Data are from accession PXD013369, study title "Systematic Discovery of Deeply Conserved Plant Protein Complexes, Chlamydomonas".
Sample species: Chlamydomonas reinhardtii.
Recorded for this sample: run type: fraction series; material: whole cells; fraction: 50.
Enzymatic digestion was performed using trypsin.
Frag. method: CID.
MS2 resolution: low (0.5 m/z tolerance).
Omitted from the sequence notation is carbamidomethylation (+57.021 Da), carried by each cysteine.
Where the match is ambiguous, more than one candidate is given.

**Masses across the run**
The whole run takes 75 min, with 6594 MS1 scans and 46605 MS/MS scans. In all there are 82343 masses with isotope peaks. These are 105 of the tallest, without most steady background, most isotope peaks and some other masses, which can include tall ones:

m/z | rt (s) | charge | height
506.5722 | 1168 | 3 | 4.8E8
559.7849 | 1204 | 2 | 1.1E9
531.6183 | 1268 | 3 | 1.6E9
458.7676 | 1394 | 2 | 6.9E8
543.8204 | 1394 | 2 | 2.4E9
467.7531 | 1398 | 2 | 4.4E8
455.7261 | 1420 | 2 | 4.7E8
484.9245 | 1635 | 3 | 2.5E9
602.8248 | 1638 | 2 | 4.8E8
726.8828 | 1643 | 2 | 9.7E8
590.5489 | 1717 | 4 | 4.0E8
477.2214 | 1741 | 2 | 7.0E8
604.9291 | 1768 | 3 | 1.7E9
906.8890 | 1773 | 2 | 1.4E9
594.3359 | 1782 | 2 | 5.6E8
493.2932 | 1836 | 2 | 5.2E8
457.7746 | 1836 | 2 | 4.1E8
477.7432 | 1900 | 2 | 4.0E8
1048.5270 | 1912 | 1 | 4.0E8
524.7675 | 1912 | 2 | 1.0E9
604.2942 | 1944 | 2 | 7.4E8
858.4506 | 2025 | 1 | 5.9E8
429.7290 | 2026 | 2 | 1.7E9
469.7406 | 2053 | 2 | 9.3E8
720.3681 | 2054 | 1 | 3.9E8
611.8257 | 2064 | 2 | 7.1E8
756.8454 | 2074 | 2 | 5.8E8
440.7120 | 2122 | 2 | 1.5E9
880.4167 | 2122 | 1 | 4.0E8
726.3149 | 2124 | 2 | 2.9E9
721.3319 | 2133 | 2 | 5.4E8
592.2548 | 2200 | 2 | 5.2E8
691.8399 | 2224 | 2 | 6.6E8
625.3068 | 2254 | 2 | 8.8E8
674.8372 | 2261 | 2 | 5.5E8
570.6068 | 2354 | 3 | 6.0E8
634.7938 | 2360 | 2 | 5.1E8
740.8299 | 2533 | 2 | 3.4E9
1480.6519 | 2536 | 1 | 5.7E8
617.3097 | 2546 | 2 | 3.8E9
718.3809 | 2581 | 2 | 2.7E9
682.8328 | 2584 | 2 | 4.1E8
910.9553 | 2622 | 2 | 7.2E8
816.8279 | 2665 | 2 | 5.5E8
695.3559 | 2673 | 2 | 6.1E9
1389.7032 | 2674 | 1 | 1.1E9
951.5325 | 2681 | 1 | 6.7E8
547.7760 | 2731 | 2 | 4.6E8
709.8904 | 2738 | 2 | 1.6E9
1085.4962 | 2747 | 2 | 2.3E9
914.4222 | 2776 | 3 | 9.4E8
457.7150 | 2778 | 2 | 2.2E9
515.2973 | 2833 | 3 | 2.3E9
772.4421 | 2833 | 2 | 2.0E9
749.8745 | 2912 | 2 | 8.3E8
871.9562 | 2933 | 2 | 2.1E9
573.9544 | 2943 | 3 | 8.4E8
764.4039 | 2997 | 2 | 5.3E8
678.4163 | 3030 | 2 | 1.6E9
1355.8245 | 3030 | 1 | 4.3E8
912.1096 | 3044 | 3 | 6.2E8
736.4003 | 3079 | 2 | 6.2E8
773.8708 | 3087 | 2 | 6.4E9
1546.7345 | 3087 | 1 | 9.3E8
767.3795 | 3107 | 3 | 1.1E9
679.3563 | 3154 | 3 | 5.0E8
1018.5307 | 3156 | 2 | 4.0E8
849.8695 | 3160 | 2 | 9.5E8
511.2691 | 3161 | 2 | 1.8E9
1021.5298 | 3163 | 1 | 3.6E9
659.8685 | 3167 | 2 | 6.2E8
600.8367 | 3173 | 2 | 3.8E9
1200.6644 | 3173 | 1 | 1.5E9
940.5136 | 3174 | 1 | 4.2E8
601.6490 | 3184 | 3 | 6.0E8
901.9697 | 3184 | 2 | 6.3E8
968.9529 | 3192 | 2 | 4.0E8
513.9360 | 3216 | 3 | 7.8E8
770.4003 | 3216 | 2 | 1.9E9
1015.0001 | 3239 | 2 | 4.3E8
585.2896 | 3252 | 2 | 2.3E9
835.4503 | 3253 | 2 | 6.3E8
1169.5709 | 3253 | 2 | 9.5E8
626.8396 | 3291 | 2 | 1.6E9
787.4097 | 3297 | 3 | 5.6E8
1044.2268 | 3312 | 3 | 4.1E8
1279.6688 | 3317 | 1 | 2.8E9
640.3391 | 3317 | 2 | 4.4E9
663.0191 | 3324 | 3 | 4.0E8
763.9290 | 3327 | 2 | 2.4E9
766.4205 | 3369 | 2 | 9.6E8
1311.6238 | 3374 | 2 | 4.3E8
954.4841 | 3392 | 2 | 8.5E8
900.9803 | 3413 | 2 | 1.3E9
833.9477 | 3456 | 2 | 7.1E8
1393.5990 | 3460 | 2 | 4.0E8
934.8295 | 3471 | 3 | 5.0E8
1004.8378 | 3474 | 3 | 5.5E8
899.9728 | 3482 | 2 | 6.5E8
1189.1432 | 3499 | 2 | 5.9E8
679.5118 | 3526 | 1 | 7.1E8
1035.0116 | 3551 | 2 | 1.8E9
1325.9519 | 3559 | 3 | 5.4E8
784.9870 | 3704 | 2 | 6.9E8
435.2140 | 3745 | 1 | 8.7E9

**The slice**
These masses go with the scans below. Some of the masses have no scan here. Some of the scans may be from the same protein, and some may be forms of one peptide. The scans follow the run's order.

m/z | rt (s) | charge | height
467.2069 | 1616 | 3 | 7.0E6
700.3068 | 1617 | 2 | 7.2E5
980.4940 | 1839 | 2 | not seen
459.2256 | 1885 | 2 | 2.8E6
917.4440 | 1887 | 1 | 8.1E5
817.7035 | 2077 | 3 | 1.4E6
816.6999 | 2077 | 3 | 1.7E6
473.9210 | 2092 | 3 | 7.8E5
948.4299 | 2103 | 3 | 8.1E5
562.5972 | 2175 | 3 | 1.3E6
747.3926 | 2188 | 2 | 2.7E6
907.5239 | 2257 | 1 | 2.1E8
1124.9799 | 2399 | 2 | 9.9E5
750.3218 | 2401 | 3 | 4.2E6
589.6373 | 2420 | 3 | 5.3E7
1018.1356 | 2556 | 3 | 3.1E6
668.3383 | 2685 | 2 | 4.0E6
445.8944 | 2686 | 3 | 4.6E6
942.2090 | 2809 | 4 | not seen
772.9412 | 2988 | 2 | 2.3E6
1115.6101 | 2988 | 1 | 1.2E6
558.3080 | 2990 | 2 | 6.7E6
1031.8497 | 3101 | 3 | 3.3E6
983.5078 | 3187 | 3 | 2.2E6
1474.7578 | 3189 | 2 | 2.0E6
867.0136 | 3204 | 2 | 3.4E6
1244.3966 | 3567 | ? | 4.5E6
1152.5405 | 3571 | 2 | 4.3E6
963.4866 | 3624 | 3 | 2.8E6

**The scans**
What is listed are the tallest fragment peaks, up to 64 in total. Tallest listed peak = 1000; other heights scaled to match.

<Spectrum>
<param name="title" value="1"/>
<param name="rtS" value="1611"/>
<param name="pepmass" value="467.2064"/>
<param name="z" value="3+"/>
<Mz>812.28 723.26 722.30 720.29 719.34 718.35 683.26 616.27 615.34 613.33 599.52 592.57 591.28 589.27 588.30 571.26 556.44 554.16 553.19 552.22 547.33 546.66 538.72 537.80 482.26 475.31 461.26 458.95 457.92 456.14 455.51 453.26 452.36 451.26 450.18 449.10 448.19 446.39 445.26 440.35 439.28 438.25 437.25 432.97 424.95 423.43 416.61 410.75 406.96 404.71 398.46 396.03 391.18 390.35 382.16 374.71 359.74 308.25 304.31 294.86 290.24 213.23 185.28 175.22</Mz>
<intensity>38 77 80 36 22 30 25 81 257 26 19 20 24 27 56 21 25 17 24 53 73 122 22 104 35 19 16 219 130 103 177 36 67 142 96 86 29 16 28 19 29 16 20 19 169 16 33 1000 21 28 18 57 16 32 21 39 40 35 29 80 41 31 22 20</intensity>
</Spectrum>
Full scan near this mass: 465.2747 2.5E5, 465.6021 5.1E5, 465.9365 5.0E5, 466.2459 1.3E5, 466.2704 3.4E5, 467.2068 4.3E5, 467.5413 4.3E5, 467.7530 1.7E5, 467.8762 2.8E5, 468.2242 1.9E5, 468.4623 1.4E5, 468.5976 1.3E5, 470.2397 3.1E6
Candidate sequences: {"GLHEDMEHFER": "99%"}
Ions assigned: 175.22 y1, 294.86 y4^2, 308.25 b3, 410.75 y9^3, 424.95 y6^2, 451.26 y3, 482.26 y7^2, 537.80 y8-H2O^2, 546.66 y8^2, 552.22 b5, 553.19 b5 iso1, 588.30 y4, 589.27 y4 iso1, 613.33 b10^2, 615.34 y9^2, 683.26 b6, 812.28 b7

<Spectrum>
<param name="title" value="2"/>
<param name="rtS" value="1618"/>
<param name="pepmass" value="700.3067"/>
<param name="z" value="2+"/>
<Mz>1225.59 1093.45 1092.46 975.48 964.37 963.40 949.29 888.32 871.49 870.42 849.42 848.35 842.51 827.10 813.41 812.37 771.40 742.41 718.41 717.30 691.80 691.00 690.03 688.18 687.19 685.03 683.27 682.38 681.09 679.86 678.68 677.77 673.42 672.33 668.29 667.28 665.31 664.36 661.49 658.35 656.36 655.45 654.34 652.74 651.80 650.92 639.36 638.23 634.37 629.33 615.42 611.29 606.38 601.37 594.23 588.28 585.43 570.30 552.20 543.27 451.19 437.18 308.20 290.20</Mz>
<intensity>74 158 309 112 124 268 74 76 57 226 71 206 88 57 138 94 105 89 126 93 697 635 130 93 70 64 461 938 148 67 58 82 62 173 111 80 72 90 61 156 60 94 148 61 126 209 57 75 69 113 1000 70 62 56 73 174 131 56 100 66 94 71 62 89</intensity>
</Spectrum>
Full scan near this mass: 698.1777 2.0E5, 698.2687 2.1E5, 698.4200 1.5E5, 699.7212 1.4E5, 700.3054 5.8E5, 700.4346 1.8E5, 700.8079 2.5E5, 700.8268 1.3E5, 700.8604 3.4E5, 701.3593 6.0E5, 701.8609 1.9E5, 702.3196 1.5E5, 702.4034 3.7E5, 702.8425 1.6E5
Same neutral mass as scan 1, at another charge and at about the same time. Shared peaks include that scan's b3, b5, b7, y3, y4 and y9^2.
Candidate sequences: {"GLHEDMEHFER": "99%"}
Ions assigned: 290.20 b3-H2O, 308.20 b3, 437.18 b4, 451.19 y3, 552.20 b5, 570.30 y4-H2O, 588.28 y4, 615.42 y9^2, 691.00 parent-H2O^2, 717.30 y5, 812.37 b7, 848.35 y6, 849.42 y6 iso1, 949.29 b8, 963.40 y7, 964.37 y7 iso1, 1092.46 y8, 1093.45 y8 iso1, 1225.59 b10

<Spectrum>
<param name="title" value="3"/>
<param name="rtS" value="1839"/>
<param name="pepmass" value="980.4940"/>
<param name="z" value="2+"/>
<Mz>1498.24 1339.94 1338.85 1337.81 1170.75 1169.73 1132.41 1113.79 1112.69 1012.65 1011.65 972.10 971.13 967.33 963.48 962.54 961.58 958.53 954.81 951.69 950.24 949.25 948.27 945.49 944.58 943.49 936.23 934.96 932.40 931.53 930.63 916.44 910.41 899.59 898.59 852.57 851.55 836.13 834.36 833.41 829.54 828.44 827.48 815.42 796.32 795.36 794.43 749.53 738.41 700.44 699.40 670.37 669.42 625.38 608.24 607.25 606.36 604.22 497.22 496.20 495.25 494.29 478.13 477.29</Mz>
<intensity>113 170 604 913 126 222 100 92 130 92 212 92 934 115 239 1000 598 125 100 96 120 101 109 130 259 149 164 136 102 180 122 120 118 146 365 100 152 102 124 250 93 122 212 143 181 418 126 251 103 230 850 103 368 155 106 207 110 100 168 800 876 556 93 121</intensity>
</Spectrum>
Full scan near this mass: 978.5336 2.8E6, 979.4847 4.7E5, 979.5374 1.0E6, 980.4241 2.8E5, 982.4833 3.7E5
Candidate sequences: {"ECTACPAGTIAKPAALTAR picked at isotope +1": "90%"}
Ions assigned: 604.22 b5-H2O, 669.42 y14^2, 699.40 y7, 700.44 y7 iso1, 749.53 y15^2, 827.48 y8, 828.44 y8 iso1, 898.59 y9, 899.59 y9 iso1, 948.27 b9, 971.13 parent-H2O^2, 1011.65 y10, 1012.65 y10 iso1, 1112.69 y11, 1113.79 y11 iso1, 1132.41 b11, 1169.73 y12, 1170.75 y12 iso1, 1337.81 y14, 1338.85 y14 iso1

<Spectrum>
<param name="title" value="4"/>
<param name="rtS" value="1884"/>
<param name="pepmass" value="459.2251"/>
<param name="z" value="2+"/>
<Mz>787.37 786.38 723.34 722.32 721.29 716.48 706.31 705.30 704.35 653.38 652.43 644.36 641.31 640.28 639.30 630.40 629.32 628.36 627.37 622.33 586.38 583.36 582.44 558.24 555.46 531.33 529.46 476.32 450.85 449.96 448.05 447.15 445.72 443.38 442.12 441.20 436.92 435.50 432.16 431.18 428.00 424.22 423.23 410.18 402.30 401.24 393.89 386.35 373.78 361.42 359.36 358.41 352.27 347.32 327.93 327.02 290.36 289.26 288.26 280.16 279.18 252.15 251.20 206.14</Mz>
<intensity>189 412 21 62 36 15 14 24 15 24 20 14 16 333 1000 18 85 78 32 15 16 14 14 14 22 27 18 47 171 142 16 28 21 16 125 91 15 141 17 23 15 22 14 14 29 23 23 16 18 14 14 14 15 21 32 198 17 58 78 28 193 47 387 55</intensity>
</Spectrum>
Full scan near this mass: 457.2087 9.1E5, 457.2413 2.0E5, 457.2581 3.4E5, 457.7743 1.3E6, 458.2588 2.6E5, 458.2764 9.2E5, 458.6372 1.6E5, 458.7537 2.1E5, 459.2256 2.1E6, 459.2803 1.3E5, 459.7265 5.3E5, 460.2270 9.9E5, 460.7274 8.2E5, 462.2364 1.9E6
Candidate sequences: {"MFYEVTK": "95%"}
Ions assigned: 251.20 a2, 279.18 b2, 347.32 y3, 393.89 y6^2, 424.22 b3-H2O, 442.12 b3, 449.96 parent-H2O^2, 476.32 y4, 639.30 y5, 640.28 y5 iso1, 786.38 y6, 787.37 y6 iso1

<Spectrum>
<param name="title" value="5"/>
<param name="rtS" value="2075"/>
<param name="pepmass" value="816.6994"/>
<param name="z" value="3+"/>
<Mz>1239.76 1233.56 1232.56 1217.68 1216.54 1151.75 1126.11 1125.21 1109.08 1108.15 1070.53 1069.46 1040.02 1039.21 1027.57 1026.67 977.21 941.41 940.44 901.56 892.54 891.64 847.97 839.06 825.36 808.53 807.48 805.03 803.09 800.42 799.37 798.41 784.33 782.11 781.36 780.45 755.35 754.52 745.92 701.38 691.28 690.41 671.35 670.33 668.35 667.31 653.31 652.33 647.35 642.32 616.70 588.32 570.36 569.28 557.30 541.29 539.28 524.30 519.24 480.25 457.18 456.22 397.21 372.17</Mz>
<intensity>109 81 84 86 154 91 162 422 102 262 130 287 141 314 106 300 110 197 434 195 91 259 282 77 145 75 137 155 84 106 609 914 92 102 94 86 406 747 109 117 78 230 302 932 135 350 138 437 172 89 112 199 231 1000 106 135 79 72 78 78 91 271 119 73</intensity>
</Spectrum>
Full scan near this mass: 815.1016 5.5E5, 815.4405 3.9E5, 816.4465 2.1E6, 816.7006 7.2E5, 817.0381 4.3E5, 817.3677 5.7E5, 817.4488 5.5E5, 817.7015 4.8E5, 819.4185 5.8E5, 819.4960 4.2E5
Candidate sequences: {"AKGDFKPDDEEFEDASGNVYSK": "99%"}
Ions assigned: 372.17 b4, 397.21 y3, 519.24 b5, 616.70 b11^2, 647.35 b6, 667.31 y6, 668.35 y6 iso1, 690.41 b12^2, 745.92 b13-H2O^2, 754.52 y7, 755.35 y7 iso1, 825.36 y8, 839.06 b15-H2O^2, 847.97 b15^2, 891.64 b16^2, 901.56 y16^2, 940.44 y9, 941.41 y9 iso1, 977.21 b18^2, 1026.67 b19^2, 1039.21 y18^2, 1069.46 y10, 1070.53 y10 iso1, 1108.15 b20^2, 1125.21 y20^2, 1151.75 b21^2, 1216.54 y11, 1217.68 y11 iso1, 1232.56 b11, 1233.56 b11 iso1

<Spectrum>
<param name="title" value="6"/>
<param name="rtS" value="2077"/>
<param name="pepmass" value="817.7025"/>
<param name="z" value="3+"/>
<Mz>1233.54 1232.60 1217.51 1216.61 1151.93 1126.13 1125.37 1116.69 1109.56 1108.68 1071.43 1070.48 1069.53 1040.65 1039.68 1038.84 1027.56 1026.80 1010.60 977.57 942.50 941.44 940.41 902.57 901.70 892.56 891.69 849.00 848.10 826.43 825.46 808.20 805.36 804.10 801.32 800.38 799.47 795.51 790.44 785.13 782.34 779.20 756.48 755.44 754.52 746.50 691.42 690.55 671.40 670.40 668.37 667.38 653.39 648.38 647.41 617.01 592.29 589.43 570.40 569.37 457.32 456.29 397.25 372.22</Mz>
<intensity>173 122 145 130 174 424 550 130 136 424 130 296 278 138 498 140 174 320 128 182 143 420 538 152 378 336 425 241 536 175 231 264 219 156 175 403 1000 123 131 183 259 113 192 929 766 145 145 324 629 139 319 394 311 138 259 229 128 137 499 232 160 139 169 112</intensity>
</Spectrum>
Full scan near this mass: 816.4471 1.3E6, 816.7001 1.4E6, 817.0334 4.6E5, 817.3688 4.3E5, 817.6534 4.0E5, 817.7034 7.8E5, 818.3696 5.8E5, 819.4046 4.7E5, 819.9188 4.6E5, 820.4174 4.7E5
Candidate sequences: {"AKGDFKPDDEEFEDASGNVYSK picked at isotope +3": "70%", "AKGDFKPDDEEFEDASGN[Deamidated]VYSK picked at isotope +2": "30%"}
Ions assigned for the leading candidate: 372.22 b4, 397.25 y3, 592.29 y5-H2O, 617.01 b11^2, 647.41 b6, 648.38 b6 iso1, 667.38 y6, 690.55 b12^2, 754.52 y7, 795.51 y14^2, 825.46 y8, 848.10 b15^2, 891.69 b16^2, 901.70 y16^2, 940.41 y9, 1026.80 b19^2, 1069.53 y10, 1125.37 y20^2, 1151.93 b21^2, 1216.61 y11, 1232.60 b11

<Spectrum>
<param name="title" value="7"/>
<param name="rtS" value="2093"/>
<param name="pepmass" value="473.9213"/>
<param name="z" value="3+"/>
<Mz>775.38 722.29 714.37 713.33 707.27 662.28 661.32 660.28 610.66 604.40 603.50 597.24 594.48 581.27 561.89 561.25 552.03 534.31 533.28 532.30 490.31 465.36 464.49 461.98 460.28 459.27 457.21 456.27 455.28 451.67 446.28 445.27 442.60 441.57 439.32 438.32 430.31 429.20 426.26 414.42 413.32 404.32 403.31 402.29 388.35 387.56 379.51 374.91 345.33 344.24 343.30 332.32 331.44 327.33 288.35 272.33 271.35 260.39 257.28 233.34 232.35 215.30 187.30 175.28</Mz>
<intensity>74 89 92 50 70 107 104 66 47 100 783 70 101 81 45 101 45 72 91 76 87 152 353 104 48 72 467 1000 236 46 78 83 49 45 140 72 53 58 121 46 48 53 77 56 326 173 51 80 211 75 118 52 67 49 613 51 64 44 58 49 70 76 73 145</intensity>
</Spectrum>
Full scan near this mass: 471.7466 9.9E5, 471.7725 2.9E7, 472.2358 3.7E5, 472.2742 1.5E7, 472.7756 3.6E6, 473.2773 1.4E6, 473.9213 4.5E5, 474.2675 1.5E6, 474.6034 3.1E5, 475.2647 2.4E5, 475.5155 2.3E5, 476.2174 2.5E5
Candidate sequences: {"TLTKVEEEFAPR": "99%"}
Ions assigned: 175.28 y1, 187.30 a2, 215.30 b2, 288.35 a3, 343.30 y3, 374.91 y6^2, 426.26 b4-H2O, 439.32 y7^2, 490.31 y4, 594.48 y10-H2O^2, 603.50 y10^2

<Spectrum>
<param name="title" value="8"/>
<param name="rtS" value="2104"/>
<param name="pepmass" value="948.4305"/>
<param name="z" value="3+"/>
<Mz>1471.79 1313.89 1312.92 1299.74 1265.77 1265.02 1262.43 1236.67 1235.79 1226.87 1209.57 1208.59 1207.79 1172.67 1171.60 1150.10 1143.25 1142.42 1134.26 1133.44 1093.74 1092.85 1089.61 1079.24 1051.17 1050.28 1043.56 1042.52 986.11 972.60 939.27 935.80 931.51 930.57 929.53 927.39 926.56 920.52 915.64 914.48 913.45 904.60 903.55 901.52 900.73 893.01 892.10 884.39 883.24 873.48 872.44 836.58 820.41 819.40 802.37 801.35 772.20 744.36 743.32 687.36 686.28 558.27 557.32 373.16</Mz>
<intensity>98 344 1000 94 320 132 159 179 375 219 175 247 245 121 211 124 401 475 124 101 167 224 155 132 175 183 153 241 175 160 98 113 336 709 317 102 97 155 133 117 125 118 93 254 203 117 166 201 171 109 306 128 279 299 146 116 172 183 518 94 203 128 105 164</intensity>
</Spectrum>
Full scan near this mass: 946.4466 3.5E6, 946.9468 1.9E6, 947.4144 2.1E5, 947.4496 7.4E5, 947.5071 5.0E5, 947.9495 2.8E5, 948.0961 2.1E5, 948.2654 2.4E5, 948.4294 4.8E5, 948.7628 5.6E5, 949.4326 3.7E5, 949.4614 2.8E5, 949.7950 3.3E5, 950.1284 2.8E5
Candidate sequences: {"GGAGADDDGAITRVDGDGAEVAEGGAGGAPEK picked at isotope +1": "90%"}
Ions assigned: 373.16 y3, 558.27 y6, 686.28 y8 or b15^2, 743.32 y9, 744.36 y9 iso1, 772.20 b17^2, 836.58 b19^2, 872.44 y10, 873.48 y10 iso1, 892.10 b20-H2O^2, 929.53 y31^3, 986.11 b22^2, 1042.52 y12, 1043.56 y12 iso1, 1079.24 b24^2, 1092.85 y24^2, 1150.10 y25^2, 1171.60 y13, 1172.67 y13 iso1, 1207.79 y26^2, 1235.79 b29^2, 1265.02 y27^2, 1299.74 y15, 1471.79 y17

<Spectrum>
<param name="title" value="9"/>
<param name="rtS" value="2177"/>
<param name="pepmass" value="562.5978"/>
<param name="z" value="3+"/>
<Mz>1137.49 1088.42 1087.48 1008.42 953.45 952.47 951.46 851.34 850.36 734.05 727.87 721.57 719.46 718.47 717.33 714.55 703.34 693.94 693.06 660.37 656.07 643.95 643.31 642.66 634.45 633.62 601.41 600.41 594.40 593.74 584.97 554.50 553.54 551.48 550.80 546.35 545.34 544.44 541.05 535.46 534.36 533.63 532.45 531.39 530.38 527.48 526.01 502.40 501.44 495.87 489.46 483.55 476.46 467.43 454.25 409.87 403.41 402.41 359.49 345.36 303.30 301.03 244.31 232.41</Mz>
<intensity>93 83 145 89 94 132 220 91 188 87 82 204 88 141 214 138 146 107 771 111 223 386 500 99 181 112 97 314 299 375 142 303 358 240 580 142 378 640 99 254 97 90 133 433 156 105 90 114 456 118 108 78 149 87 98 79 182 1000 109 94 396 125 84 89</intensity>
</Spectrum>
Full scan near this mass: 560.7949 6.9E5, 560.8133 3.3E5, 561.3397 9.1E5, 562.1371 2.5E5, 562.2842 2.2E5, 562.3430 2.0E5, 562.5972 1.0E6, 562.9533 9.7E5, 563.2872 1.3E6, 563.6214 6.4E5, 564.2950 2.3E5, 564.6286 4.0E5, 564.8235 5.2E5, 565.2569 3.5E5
Candidate sequences: {"EEPHVEFTGEEGLGR": "99%"}
Ions assigned: 232.41 y2, 345.36 y3, 359.49 y7^2, 402.41 y4, 403.41 y4 iso1, 409.87 y8^2, 483.55 y9^2, 531.39 y5, 532.45 y5 iso1, 660.37 y6, 703.34 b6-H2O, 714.55 y13^2, 717.33 y7, 721.57 b6, 727.87 b13^2

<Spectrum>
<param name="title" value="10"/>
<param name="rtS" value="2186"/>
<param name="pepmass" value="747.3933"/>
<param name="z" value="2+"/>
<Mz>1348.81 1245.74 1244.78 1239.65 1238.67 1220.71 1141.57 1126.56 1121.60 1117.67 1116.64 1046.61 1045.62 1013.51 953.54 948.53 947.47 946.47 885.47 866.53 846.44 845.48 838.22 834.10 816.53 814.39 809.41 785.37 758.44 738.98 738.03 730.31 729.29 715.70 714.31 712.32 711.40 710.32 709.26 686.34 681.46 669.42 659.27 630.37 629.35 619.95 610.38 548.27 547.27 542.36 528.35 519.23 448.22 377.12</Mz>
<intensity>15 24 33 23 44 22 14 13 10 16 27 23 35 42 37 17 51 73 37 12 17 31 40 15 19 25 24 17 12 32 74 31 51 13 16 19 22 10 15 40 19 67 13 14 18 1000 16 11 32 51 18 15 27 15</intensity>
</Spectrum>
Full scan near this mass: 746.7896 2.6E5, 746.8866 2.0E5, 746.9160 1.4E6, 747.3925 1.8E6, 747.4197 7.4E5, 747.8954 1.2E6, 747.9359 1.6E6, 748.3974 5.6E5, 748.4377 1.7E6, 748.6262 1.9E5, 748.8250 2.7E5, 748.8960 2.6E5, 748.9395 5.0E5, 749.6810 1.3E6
Candidate sequences: {"GVVPPCVAADPAAAAK": "90%"}
Ions assigned: 619.95 y13^2, 669.42 y14^2, 1045.62 b11-H2O, 1046.61 b11-H2O iso1, 1116.64 b12-H2O, 1117.67 b12-H2O iso1, 1220.71 y13-H2O, 1238.67 y13, 1239.65 y13 iso1

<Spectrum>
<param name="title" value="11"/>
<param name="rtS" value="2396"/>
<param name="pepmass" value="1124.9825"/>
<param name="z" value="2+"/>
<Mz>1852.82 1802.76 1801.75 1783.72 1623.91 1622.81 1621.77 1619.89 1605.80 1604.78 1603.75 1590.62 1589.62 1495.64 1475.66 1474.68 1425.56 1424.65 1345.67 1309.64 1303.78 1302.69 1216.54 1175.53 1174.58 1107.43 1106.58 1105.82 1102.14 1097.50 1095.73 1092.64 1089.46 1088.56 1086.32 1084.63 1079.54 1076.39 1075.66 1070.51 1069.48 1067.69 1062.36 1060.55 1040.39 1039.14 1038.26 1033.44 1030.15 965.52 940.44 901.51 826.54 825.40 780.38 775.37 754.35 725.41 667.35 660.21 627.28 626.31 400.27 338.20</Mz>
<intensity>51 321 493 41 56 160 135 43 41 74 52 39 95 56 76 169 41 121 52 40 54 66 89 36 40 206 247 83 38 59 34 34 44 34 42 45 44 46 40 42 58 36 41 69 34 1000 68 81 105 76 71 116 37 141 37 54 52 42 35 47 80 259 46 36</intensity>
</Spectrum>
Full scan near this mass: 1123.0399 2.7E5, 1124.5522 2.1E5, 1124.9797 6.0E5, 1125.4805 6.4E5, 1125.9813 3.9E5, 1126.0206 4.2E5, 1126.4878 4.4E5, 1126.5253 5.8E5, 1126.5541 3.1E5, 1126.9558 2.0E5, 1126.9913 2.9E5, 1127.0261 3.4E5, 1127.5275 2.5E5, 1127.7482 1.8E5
Against scan 5, this peptide measures about 199.13 Da lighter. Recurring here: scan 5's y6, y7, y8, y9, y10, y11, y16^2 and y18^2. Moved by the same mass: that scan's b11 to 1033.44 (b9 here).
Candidate sequences: {"GDFKPDDEEFEDASGNVYSK": "99%"}
Ions assigned: 660.21 b6, 667.35 y6, 754.35 y7, 775.37 b7, 825.40 y8, 826.54 y8 iso1, 901.51 y16^2, 940.44 y9, 965.52 y17^2, 1030.15 y18-H2O^2, 1033.44 b9, 1039.14 y18^2, 1069.48 y10, 1070.51 y10 iso1, 1216.54 y11, 1309.64 b11, 1345.67 y12, 1424.65 b12, 1425.56 b12 iso1, 1474.68 y13, 1475.66 y13 iso1, 1495.64 b13, 1589.62 y14, 1590.62 y14 iso1, 1621.77 b15-H2O, 1783.72 y16-H2O, 1801.75 y16, 1802.76 y16 iso1, 1852.82 b17

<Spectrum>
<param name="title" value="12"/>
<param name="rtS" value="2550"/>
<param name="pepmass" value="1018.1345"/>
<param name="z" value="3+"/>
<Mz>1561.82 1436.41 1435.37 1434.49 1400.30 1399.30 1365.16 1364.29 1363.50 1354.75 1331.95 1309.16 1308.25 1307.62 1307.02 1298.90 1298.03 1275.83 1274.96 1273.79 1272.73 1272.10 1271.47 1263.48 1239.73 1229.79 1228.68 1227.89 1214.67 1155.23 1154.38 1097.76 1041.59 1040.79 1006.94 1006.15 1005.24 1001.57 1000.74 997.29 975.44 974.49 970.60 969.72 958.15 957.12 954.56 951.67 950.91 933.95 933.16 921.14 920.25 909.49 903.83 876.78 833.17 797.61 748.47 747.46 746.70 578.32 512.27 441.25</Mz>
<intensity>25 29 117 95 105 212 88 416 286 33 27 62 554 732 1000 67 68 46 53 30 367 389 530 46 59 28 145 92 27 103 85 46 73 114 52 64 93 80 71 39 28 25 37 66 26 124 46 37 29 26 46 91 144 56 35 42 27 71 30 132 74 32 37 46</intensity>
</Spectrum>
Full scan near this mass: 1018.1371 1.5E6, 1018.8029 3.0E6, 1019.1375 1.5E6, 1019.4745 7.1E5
Candidate sequences: {"GQAAIASM[Oxidation]NLAAVSSATPCRPCEDGTWSK": "98%"}
Ions assigned: 441.25 b5, 512.27 b6, 578.32 y5, 833.17 y14^2, 920.25 y16^2, 969.72 y17^2, 1005.24 y18^2, 1040.79 y19^2, 1154.38 y21^2, 1214.67 b13, 1227.89 y22^2, 1271.47 y23^2, 1307.02 y24^2, 1363.50 y25^2, 1434.49 y27^2

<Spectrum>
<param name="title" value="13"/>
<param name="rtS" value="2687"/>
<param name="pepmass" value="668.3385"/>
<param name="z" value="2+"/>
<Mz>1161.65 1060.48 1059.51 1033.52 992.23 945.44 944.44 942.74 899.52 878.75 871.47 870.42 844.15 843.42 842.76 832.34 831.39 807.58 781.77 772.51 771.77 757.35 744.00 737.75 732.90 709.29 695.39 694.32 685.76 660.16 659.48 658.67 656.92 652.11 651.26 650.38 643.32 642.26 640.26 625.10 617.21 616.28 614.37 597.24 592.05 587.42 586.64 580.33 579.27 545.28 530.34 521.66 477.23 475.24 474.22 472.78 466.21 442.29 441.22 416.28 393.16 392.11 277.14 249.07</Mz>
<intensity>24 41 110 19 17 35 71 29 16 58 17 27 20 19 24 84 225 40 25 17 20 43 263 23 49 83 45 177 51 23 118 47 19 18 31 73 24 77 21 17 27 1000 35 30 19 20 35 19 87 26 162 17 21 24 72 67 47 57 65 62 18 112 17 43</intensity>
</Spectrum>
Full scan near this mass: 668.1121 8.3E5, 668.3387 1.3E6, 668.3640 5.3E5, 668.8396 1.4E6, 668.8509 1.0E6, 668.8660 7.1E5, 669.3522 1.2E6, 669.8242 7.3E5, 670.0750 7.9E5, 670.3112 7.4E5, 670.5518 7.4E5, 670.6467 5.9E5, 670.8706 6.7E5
Candidate sequences: {"YLDLHDLYQR": "99%"}
Ions assigned: 249.07 a2, 277.14 b2, 392.11 b3, 393.16 b3 iso1, 416.28 y6^2, 466.21 y3, 472.78 y7^2, 477.23 a4, 530.34 y8^2, 579.27 y4, 580.33 y4 iso1, 614.37 a5, 642.26 b5, 643.32 b5 iso1, 659.48 parent-H2O^2, 694.32 y5, 695.39 y5 iso1, 757.35 b6, 831.39 y6, 832.34 y6 iso1, 870.42 b7, 871.47 b7 iso1, 944.44 y7, 945.44 y7 iso1, 1059.51 y8, 1060.48 y8 iso1, 1161.65 b9

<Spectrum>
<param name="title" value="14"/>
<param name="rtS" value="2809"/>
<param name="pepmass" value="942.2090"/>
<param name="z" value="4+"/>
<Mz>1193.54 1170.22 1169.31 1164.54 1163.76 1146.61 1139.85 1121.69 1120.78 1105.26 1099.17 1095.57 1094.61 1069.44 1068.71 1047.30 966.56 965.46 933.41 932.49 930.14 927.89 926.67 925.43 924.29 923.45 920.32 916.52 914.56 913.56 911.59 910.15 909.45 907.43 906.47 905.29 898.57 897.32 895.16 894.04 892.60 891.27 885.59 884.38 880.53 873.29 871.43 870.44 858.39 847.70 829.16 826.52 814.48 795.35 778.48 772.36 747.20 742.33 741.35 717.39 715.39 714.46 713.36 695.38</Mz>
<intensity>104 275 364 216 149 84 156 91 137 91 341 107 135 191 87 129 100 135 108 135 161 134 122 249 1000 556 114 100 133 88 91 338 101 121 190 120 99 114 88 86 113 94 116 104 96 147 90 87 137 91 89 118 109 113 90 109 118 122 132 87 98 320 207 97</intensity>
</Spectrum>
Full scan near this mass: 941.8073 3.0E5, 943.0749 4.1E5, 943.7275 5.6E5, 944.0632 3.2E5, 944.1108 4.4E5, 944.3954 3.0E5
Candidate sequences: {"KFPNHELTEAEDDTPLLKEEPHVEFTGEEGLGR picked at isotope +2": "90%"}
Ions assigned: 714.46 y13^2, 717.39 y7, 965.46 y9, 966.56 y9 iso1, 1094.61 y10, 1095.57 y10 iso1, 1169.31 b20^2, 1193.54 y11

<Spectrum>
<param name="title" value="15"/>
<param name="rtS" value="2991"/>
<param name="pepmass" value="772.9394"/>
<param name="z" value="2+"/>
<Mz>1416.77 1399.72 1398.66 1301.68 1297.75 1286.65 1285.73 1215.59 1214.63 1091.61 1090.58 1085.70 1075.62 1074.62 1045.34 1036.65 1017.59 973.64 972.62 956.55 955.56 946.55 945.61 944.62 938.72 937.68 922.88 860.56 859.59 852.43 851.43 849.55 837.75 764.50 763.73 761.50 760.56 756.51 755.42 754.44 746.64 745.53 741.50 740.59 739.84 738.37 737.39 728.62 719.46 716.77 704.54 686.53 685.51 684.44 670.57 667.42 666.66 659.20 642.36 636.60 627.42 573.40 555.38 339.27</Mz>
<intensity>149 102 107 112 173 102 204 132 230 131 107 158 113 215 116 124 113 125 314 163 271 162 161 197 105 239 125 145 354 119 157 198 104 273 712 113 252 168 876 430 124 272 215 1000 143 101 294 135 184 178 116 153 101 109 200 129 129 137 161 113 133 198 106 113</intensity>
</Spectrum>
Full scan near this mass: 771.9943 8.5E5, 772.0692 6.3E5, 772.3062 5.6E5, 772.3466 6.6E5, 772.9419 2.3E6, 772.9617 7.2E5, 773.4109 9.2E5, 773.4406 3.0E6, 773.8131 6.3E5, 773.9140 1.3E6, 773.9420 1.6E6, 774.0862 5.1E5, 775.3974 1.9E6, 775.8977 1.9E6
Candidate sequences: {"KMAELLVNVIADTK": "99%"}
Ions assigned: 555.38 b5-H2O, 573.40 b5, 686.53 b6, 760.56 y7, 761.50 y7 iso1, 763.73 parent-H2O^2, 859.59 y8, 860.56 y8 iso1, 955.56 y9-NH3, 956.55 y9-NH3 iso1, 972.62 y9, 973.64 y9 iso1, 1085.70 y10, 1214.63 y11, 1215.59 y11 iso1, 1285.73 y12, 1286.65 y12 iso1, 1297.75 b12, 1416.77 y13

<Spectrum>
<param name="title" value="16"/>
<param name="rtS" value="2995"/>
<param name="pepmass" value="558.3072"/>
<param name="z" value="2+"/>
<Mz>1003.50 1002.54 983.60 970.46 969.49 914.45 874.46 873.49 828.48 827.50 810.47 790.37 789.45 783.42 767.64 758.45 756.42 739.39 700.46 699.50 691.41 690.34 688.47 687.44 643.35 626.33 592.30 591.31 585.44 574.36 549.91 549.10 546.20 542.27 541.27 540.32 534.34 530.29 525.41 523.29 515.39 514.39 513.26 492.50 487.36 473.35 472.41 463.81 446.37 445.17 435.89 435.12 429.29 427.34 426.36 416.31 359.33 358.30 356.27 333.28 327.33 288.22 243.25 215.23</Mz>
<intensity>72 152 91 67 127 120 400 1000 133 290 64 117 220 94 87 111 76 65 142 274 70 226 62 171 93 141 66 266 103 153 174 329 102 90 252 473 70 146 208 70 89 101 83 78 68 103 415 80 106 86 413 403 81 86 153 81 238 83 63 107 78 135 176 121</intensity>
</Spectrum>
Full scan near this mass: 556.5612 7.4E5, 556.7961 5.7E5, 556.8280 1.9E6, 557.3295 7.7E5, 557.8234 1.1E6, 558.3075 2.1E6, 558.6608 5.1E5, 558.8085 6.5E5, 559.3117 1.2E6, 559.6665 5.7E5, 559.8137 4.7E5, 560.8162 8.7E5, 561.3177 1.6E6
Candidate sequences: {"IEDALQLWK": "99%"}
Ions assigned: 215.23 a2, 243.25 b2, 333.28 y2, 358.30 b3, 429.29 b4 or y3-NH3, 446.37 y3, 549.10 parent-H2O^2, 574.36 y4, 687.44 y5, 688.47 y5 iso1, 758.45 y6, 783.42 b7, 873.49 y7, 874.46 y7 iso1, 969.49 b8, 970.46 b8 iso1, 1002.54 y8, 1003.50 y8 iso1

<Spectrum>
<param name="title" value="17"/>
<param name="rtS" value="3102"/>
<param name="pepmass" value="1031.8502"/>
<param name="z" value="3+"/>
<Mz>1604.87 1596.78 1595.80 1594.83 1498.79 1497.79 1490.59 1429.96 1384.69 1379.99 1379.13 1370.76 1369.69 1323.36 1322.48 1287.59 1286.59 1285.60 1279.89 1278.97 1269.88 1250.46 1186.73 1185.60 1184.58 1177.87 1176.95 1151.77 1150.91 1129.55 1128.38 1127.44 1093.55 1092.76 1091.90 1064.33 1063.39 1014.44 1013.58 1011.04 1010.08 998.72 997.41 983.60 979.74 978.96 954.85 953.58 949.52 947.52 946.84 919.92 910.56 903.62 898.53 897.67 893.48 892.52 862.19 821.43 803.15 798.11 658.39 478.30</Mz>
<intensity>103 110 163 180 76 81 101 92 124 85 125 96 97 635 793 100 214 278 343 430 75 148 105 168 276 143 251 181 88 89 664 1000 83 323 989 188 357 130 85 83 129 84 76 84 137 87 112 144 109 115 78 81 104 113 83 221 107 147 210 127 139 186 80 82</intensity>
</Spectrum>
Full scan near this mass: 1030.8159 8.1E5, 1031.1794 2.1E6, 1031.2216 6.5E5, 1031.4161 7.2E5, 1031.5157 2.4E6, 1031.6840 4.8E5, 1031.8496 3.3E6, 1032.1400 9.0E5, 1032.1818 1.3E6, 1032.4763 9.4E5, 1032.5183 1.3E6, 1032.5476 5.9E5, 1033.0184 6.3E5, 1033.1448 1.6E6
Candidate sequences: {"AYTISGM[Oxidation]VAGPAYAKPIVTGPDTN[Deamidated]FFMAGK picked at isotope +1": "50%", "AYTISGM[Oxidation]VAGPAYAKPIVTGPDTNFFMAGK picked at isotope +2": "40%"}
Ions assigned for the leading candidate: 798.11 b16^2, 821.43 b8-H2O, 892.52 b9-H2O, 893.48 b9-H2O iso1, 910.56 b9, 919.92 y27^3, 949.52 b10-H2O, 953.58 y28^3, 954.85 b19^2, 979.74 y18^2, 1014.44 y9-NH3, 1063.39 y20^2, 1091.90 y21^2, 1127.44 y22^2, 1278.97 y25^2, 1286.59 y12, 1287.59 y12 iso1, 1322.48 y26^2, 1369.69 b14, 1370.76 b14 iso1, 1379.13 y27^2, 1429.96 y28^2, 1497.79 b15, 1498.79 y14, 1594.83 b16

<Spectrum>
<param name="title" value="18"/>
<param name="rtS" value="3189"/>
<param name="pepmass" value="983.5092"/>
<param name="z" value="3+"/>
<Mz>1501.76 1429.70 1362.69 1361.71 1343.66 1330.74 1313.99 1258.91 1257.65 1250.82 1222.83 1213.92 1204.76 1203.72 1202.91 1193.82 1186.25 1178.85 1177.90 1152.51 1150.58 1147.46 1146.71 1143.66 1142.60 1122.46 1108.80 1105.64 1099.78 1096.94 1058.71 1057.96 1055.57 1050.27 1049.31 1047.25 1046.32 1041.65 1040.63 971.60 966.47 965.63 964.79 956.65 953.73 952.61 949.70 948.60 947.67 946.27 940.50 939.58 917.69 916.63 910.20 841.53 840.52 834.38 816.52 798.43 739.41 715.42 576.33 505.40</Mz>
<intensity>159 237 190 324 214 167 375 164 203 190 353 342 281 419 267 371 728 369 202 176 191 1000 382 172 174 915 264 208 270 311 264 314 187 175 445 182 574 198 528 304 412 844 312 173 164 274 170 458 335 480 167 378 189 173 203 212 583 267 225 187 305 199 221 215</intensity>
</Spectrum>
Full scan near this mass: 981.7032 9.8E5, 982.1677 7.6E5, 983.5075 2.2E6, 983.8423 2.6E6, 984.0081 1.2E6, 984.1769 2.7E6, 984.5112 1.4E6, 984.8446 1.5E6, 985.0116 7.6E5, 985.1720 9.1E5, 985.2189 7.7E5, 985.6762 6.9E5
Candidate sequences: {"TTTGALSTTPTANLVSAGTYTVTYASIGTK": "90%"}
Ions assigned: 505.40 y5, 576.33 y6, 715.42 b8-H2O or b15^2, 739.41 y7, 816.52 b9-H2O, 834.38 b9, 840.52 y8, 841.53 y8 iso1, 939.58 y9, 940.50 y9 iso1, 946.27 b20-H2O^2, 1040.63 y10, 1041.65 y10 iso1, 1046.32 b22-H2O^2, 1057.96 y21^2, 1099.78 y22-H2O^2, 1105.64 b23^2, 1108.80 y22^2, 1202.91 y24^2, 1203.72 y11, 1204.76 y11 iso1, 1222.83 b25^2, 1330.74 b14, 1343.66 y13-H2O, 1361.71 y13, 1362.69 y13 iso1, 1429.70 b15

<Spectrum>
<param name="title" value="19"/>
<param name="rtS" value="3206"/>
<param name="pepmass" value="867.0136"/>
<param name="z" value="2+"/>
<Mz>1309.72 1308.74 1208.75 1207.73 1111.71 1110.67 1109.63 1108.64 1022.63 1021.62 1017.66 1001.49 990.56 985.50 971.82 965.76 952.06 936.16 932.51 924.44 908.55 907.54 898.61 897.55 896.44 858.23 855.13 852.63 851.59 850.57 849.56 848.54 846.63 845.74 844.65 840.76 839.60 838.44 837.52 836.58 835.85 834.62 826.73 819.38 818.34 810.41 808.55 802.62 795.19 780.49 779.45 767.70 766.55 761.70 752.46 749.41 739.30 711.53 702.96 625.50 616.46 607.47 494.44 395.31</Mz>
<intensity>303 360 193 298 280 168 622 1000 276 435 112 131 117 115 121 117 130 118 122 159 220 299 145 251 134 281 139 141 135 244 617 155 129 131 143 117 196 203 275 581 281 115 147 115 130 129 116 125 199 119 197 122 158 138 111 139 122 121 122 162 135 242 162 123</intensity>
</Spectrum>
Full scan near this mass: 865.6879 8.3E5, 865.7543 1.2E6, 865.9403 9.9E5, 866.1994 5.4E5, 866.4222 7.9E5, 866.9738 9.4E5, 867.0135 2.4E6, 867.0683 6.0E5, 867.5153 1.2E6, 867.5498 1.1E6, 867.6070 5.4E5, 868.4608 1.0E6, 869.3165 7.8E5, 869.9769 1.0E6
Candidate sequences: {"IVVITVSNAGYTLALAK": "99%"}
Ions assigned: 607.47 b6-H2O, 616.46 y6, 625.50 b6, 711.53 y14^2, 779.45 y7, 780.49 y7 iso1, 808.55 b8-H2O, 836.58 y8, 837.52 y8 iso1, 858.23 parent-H2O^2, 897.55 b9, 898.61 b9 iso1, 907.54 y9, 908.55 y9 iso1, 1021.62 y10, 1022.63 y10 iso1, 1108.64 y11, 1109.63 y11 iso1, 1207.73 y12, 1208.75 y12 iso1, 1308.74 y13, 1309.72 y13 iso1

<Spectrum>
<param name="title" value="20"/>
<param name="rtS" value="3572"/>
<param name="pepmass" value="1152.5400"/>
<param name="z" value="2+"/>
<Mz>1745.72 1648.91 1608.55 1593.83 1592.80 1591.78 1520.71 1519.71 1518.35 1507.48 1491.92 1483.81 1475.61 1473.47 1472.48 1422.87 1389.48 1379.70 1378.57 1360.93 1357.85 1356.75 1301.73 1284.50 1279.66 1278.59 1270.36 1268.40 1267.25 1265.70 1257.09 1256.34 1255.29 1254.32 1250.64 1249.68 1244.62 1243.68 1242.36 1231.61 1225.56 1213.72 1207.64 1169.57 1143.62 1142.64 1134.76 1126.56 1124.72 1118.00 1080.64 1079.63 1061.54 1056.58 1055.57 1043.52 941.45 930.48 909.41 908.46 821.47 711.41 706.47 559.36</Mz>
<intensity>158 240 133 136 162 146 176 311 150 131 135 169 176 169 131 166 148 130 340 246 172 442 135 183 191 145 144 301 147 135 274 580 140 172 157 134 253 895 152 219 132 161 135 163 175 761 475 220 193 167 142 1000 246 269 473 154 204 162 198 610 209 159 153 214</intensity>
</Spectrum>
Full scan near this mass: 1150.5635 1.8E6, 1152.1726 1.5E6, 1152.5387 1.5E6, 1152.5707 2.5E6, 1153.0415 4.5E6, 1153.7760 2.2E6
Candidate sequences: {"SLEYYEYLTSFSDFSSLPR": "99%"}
Ions assigned: 559.36 y5, 706.47 y6, 821.47 y7, 908.46 y8, 909.41 y8 iso1, 930.48 b7-H2O, 1043.52 b8-H2O, 1055.57 y9, 1056.58 y9 iso1, 1061.54 b8, 1142.64 y10, 1231.61 b10-H2O, 1243.68 y11, 1244.62 y11 iso1, 1249.68 b10, 1356.75 y12, 1357.85 y12 iso1, 1378.57 b11-H2O, 1379.70 b11-H2O iso1, 1483.81 b12, 1519.71 y13, 1520.71 y13 iso1, 1648.91 y14, 1745.72 b14

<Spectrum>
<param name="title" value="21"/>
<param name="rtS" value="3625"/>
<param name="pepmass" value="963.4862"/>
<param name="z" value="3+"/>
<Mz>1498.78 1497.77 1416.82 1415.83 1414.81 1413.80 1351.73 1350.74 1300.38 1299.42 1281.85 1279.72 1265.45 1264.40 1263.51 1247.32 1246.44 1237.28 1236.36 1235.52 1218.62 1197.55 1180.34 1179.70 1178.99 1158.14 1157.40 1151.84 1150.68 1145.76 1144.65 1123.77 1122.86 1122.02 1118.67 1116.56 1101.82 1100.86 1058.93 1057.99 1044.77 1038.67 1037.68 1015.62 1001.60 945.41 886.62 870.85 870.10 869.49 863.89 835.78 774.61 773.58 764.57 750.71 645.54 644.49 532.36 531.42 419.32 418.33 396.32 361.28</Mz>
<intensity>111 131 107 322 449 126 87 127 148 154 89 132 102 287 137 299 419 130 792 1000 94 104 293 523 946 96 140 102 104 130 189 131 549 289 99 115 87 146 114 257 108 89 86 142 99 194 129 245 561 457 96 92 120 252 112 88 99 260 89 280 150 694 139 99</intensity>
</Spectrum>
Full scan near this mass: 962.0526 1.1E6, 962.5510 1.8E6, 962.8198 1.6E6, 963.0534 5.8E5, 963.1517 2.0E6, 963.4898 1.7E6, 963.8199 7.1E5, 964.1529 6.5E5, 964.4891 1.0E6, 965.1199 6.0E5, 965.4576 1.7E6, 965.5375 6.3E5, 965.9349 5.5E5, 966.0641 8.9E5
Candidate sequences: {"GVPAAPSASGLELEAFSSAEELEILGADR picked at isotope +2": "99%"}
Ions assigned: 361.28 y3, 396.32 b5, 418.33 y4, 419.32 y4 iso1, 531.42 y5, 532.36 y5 iso1, 644.49 y6, 645.54 y6 iso1, 773.58 y7, 774.61 y7 iso1, 886.62 y8, 1015.62 y9, 1037.68 b12, 1118.67 y21^2, 1144.65 y10, 1145.76 y10 iso1, 1150.68 b13, 1178.99 b24^2, 1235.52 b25^2, 1246.44 y24^2, 1279.72 b14, 1281.85 y25^2, 1299.42 b27^2, 1350.74 b15, 1351.73 b15 iso1, 1414.81 y28^2, 1497.77 b16, 1498.78 b16 iso1

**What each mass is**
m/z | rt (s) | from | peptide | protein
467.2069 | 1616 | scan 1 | GLHEDMEHFER | Splicing factor 3a, subunit 3 (A0A2K3DQQ7)
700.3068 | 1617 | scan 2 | GLHEDMEHFER | Splicing factor 3a, subunit 3 (A0A2K3DQQ7)
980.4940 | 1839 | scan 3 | ECTACPAGTIAKPAALTAR picked at isotope +1 | Tyrosine-protein kinase ephrin type A/B receptor-like domain-containing protein (A8J9H7)
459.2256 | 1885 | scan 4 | MFYEVTK | Splicing factor 3a, subunit 3 (A0A2K3DQQ7)
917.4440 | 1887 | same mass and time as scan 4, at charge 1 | MFYEVTK | Splicing factor 3a, subunit 3 (A0A2K3DQQ7)
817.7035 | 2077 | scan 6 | AKGDFKPDDEEFEDASGNVYSK picked at isotope +3 (uncertain) | Splicing factor 3a, subunit 3 (A0A2K3DQQ7)
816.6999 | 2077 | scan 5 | AKGDFKPDDEEFEDASGNVYSK | Splicing factor 3a, subunit 3 (A0A2K3DQQ7)
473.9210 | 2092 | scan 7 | TLTKVEEEFAPR | Splicing factor 3a, subunit 3 (A0A2K3DQQ7)
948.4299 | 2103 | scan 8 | GGAGADDDGAITRVDGDGAEVAEGGAGGAPEK picked at isotope +1 | Splicing factor 3a, subunit 3 (A0A2K3DQQ7)
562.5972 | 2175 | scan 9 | EEPHVEFTGEEGLGR | Splicing factor 3a, subunit 3 (A0A2K3DQQ7)
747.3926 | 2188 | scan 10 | GVVPPCVAADPAAAAK | Splicing factor 3a, subunit 3 (A0A2K3DQQ7)
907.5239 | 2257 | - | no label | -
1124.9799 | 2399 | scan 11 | GDFKPDDEEFEDASGNVYSK | Splicing factor 3a, subunit 3 (A0A2K3DQQ7)
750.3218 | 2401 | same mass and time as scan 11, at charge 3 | GDFKPDDEEFEDASGNVYSK | Splicing factor 3a, subunit 3 (A0A2K3DQQ7)
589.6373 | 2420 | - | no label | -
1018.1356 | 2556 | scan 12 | GQAAIASM[Oxidation]NLAAVSSATPCRPCEDGTWSK | Tyrosine-protein kinase ephrin type A/B receptor-like domain-containing protein (A8J9H7)
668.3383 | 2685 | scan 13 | YLDLHDLYQR | Splicing factor 3a, subunit 3 (A0A2K3DQQ7)
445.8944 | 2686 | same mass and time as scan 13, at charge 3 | YLDLHDLYQR | Splicing factor 3a, subunit 3 (A0A2K3DQQ7)
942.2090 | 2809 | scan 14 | KFPNHELTEAEDDTPLLKEEPHVEFTGEEGLGR picked at isotope +2 | Splicing factor 3a, subunit 3 (A0A2K3DQQ7)
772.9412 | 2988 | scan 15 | KMAELLVNVIADTK | Splicing factor 3a, subunit 3 (A0A2K3DQQ7)
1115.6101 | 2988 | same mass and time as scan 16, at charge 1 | IEDALQLWK | Splicing factor 3a, subunit 3 (A0A2K3DQQ7)
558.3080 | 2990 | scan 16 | IEDALQLWK | Splicing factor 3a, subunit 3 (A0A2K3DQQ7)
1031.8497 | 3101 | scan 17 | AYTISGM[Oxidation]VAGPAYAKPIVTGPDTN[Deamidated]FFMAGK picked at isotope +1 (uncertain) | Tyrosine-protein kinase ephrin type A/B receptor-like domain-containing protein (A8J9H7)
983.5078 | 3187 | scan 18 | TTTGALSTTPTANLVSAGTYTVTYASIGTK | Tyrosine-protein kinase ephrin type A/B receptor-like domain-containing protein (A8J9H7)
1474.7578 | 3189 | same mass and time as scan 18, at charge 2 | TTTGALSTTPTANLVSAGTYTVTYASIGTK | Tyrosine-protein kinase ephrin type A/B receptor-like domain-containing protein (A8J9H7)
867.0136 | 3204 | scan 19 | IVVITVSNAGYTLALAK | Tyrosine-protein kinase ephrin type A/B receptor-like domain-containing protein (A8J9H7)
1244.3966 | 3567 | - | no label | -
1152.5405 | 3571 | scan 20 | SLEYYEYLTSFSDFSSLPR | Splicing factor 3a, subunit 3 (A0A2K3DQQ7)
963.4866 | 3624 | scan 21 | GVPAAPSASGLELEAFSSAEELEILGADR picked at isotope +2 | Splicing factor 3a, subunit 3 (A0A2K3DQQ7)

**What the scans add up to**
- Scans 1, 2, 4, 5, 6, 7, 8, 9, 10, 11, 13, 14, 15, 16, 20 and 21: 14 peptides of Splicing factor 3a, subunit 3 (CHLRE_06g297750v5, A0A2K3DQQ7). These scans cover residues 11-21, 99-141, 160-210, 245-256, 269-297, 339-354, 371-384, 489-504 and 510-531 of its 543 residues.
- Scans 3, 12, 17, 18 and 19: 5 peptides of Tyrosine-protein kinase ephrin type A/B receptor-like domain-containing protein (CHLRE_16g650600v5, A8J9H7). These scans cover residues 96-125, 375-391, 1243-1261, 1371-1399 and 1513-1542 of its 1987 residues.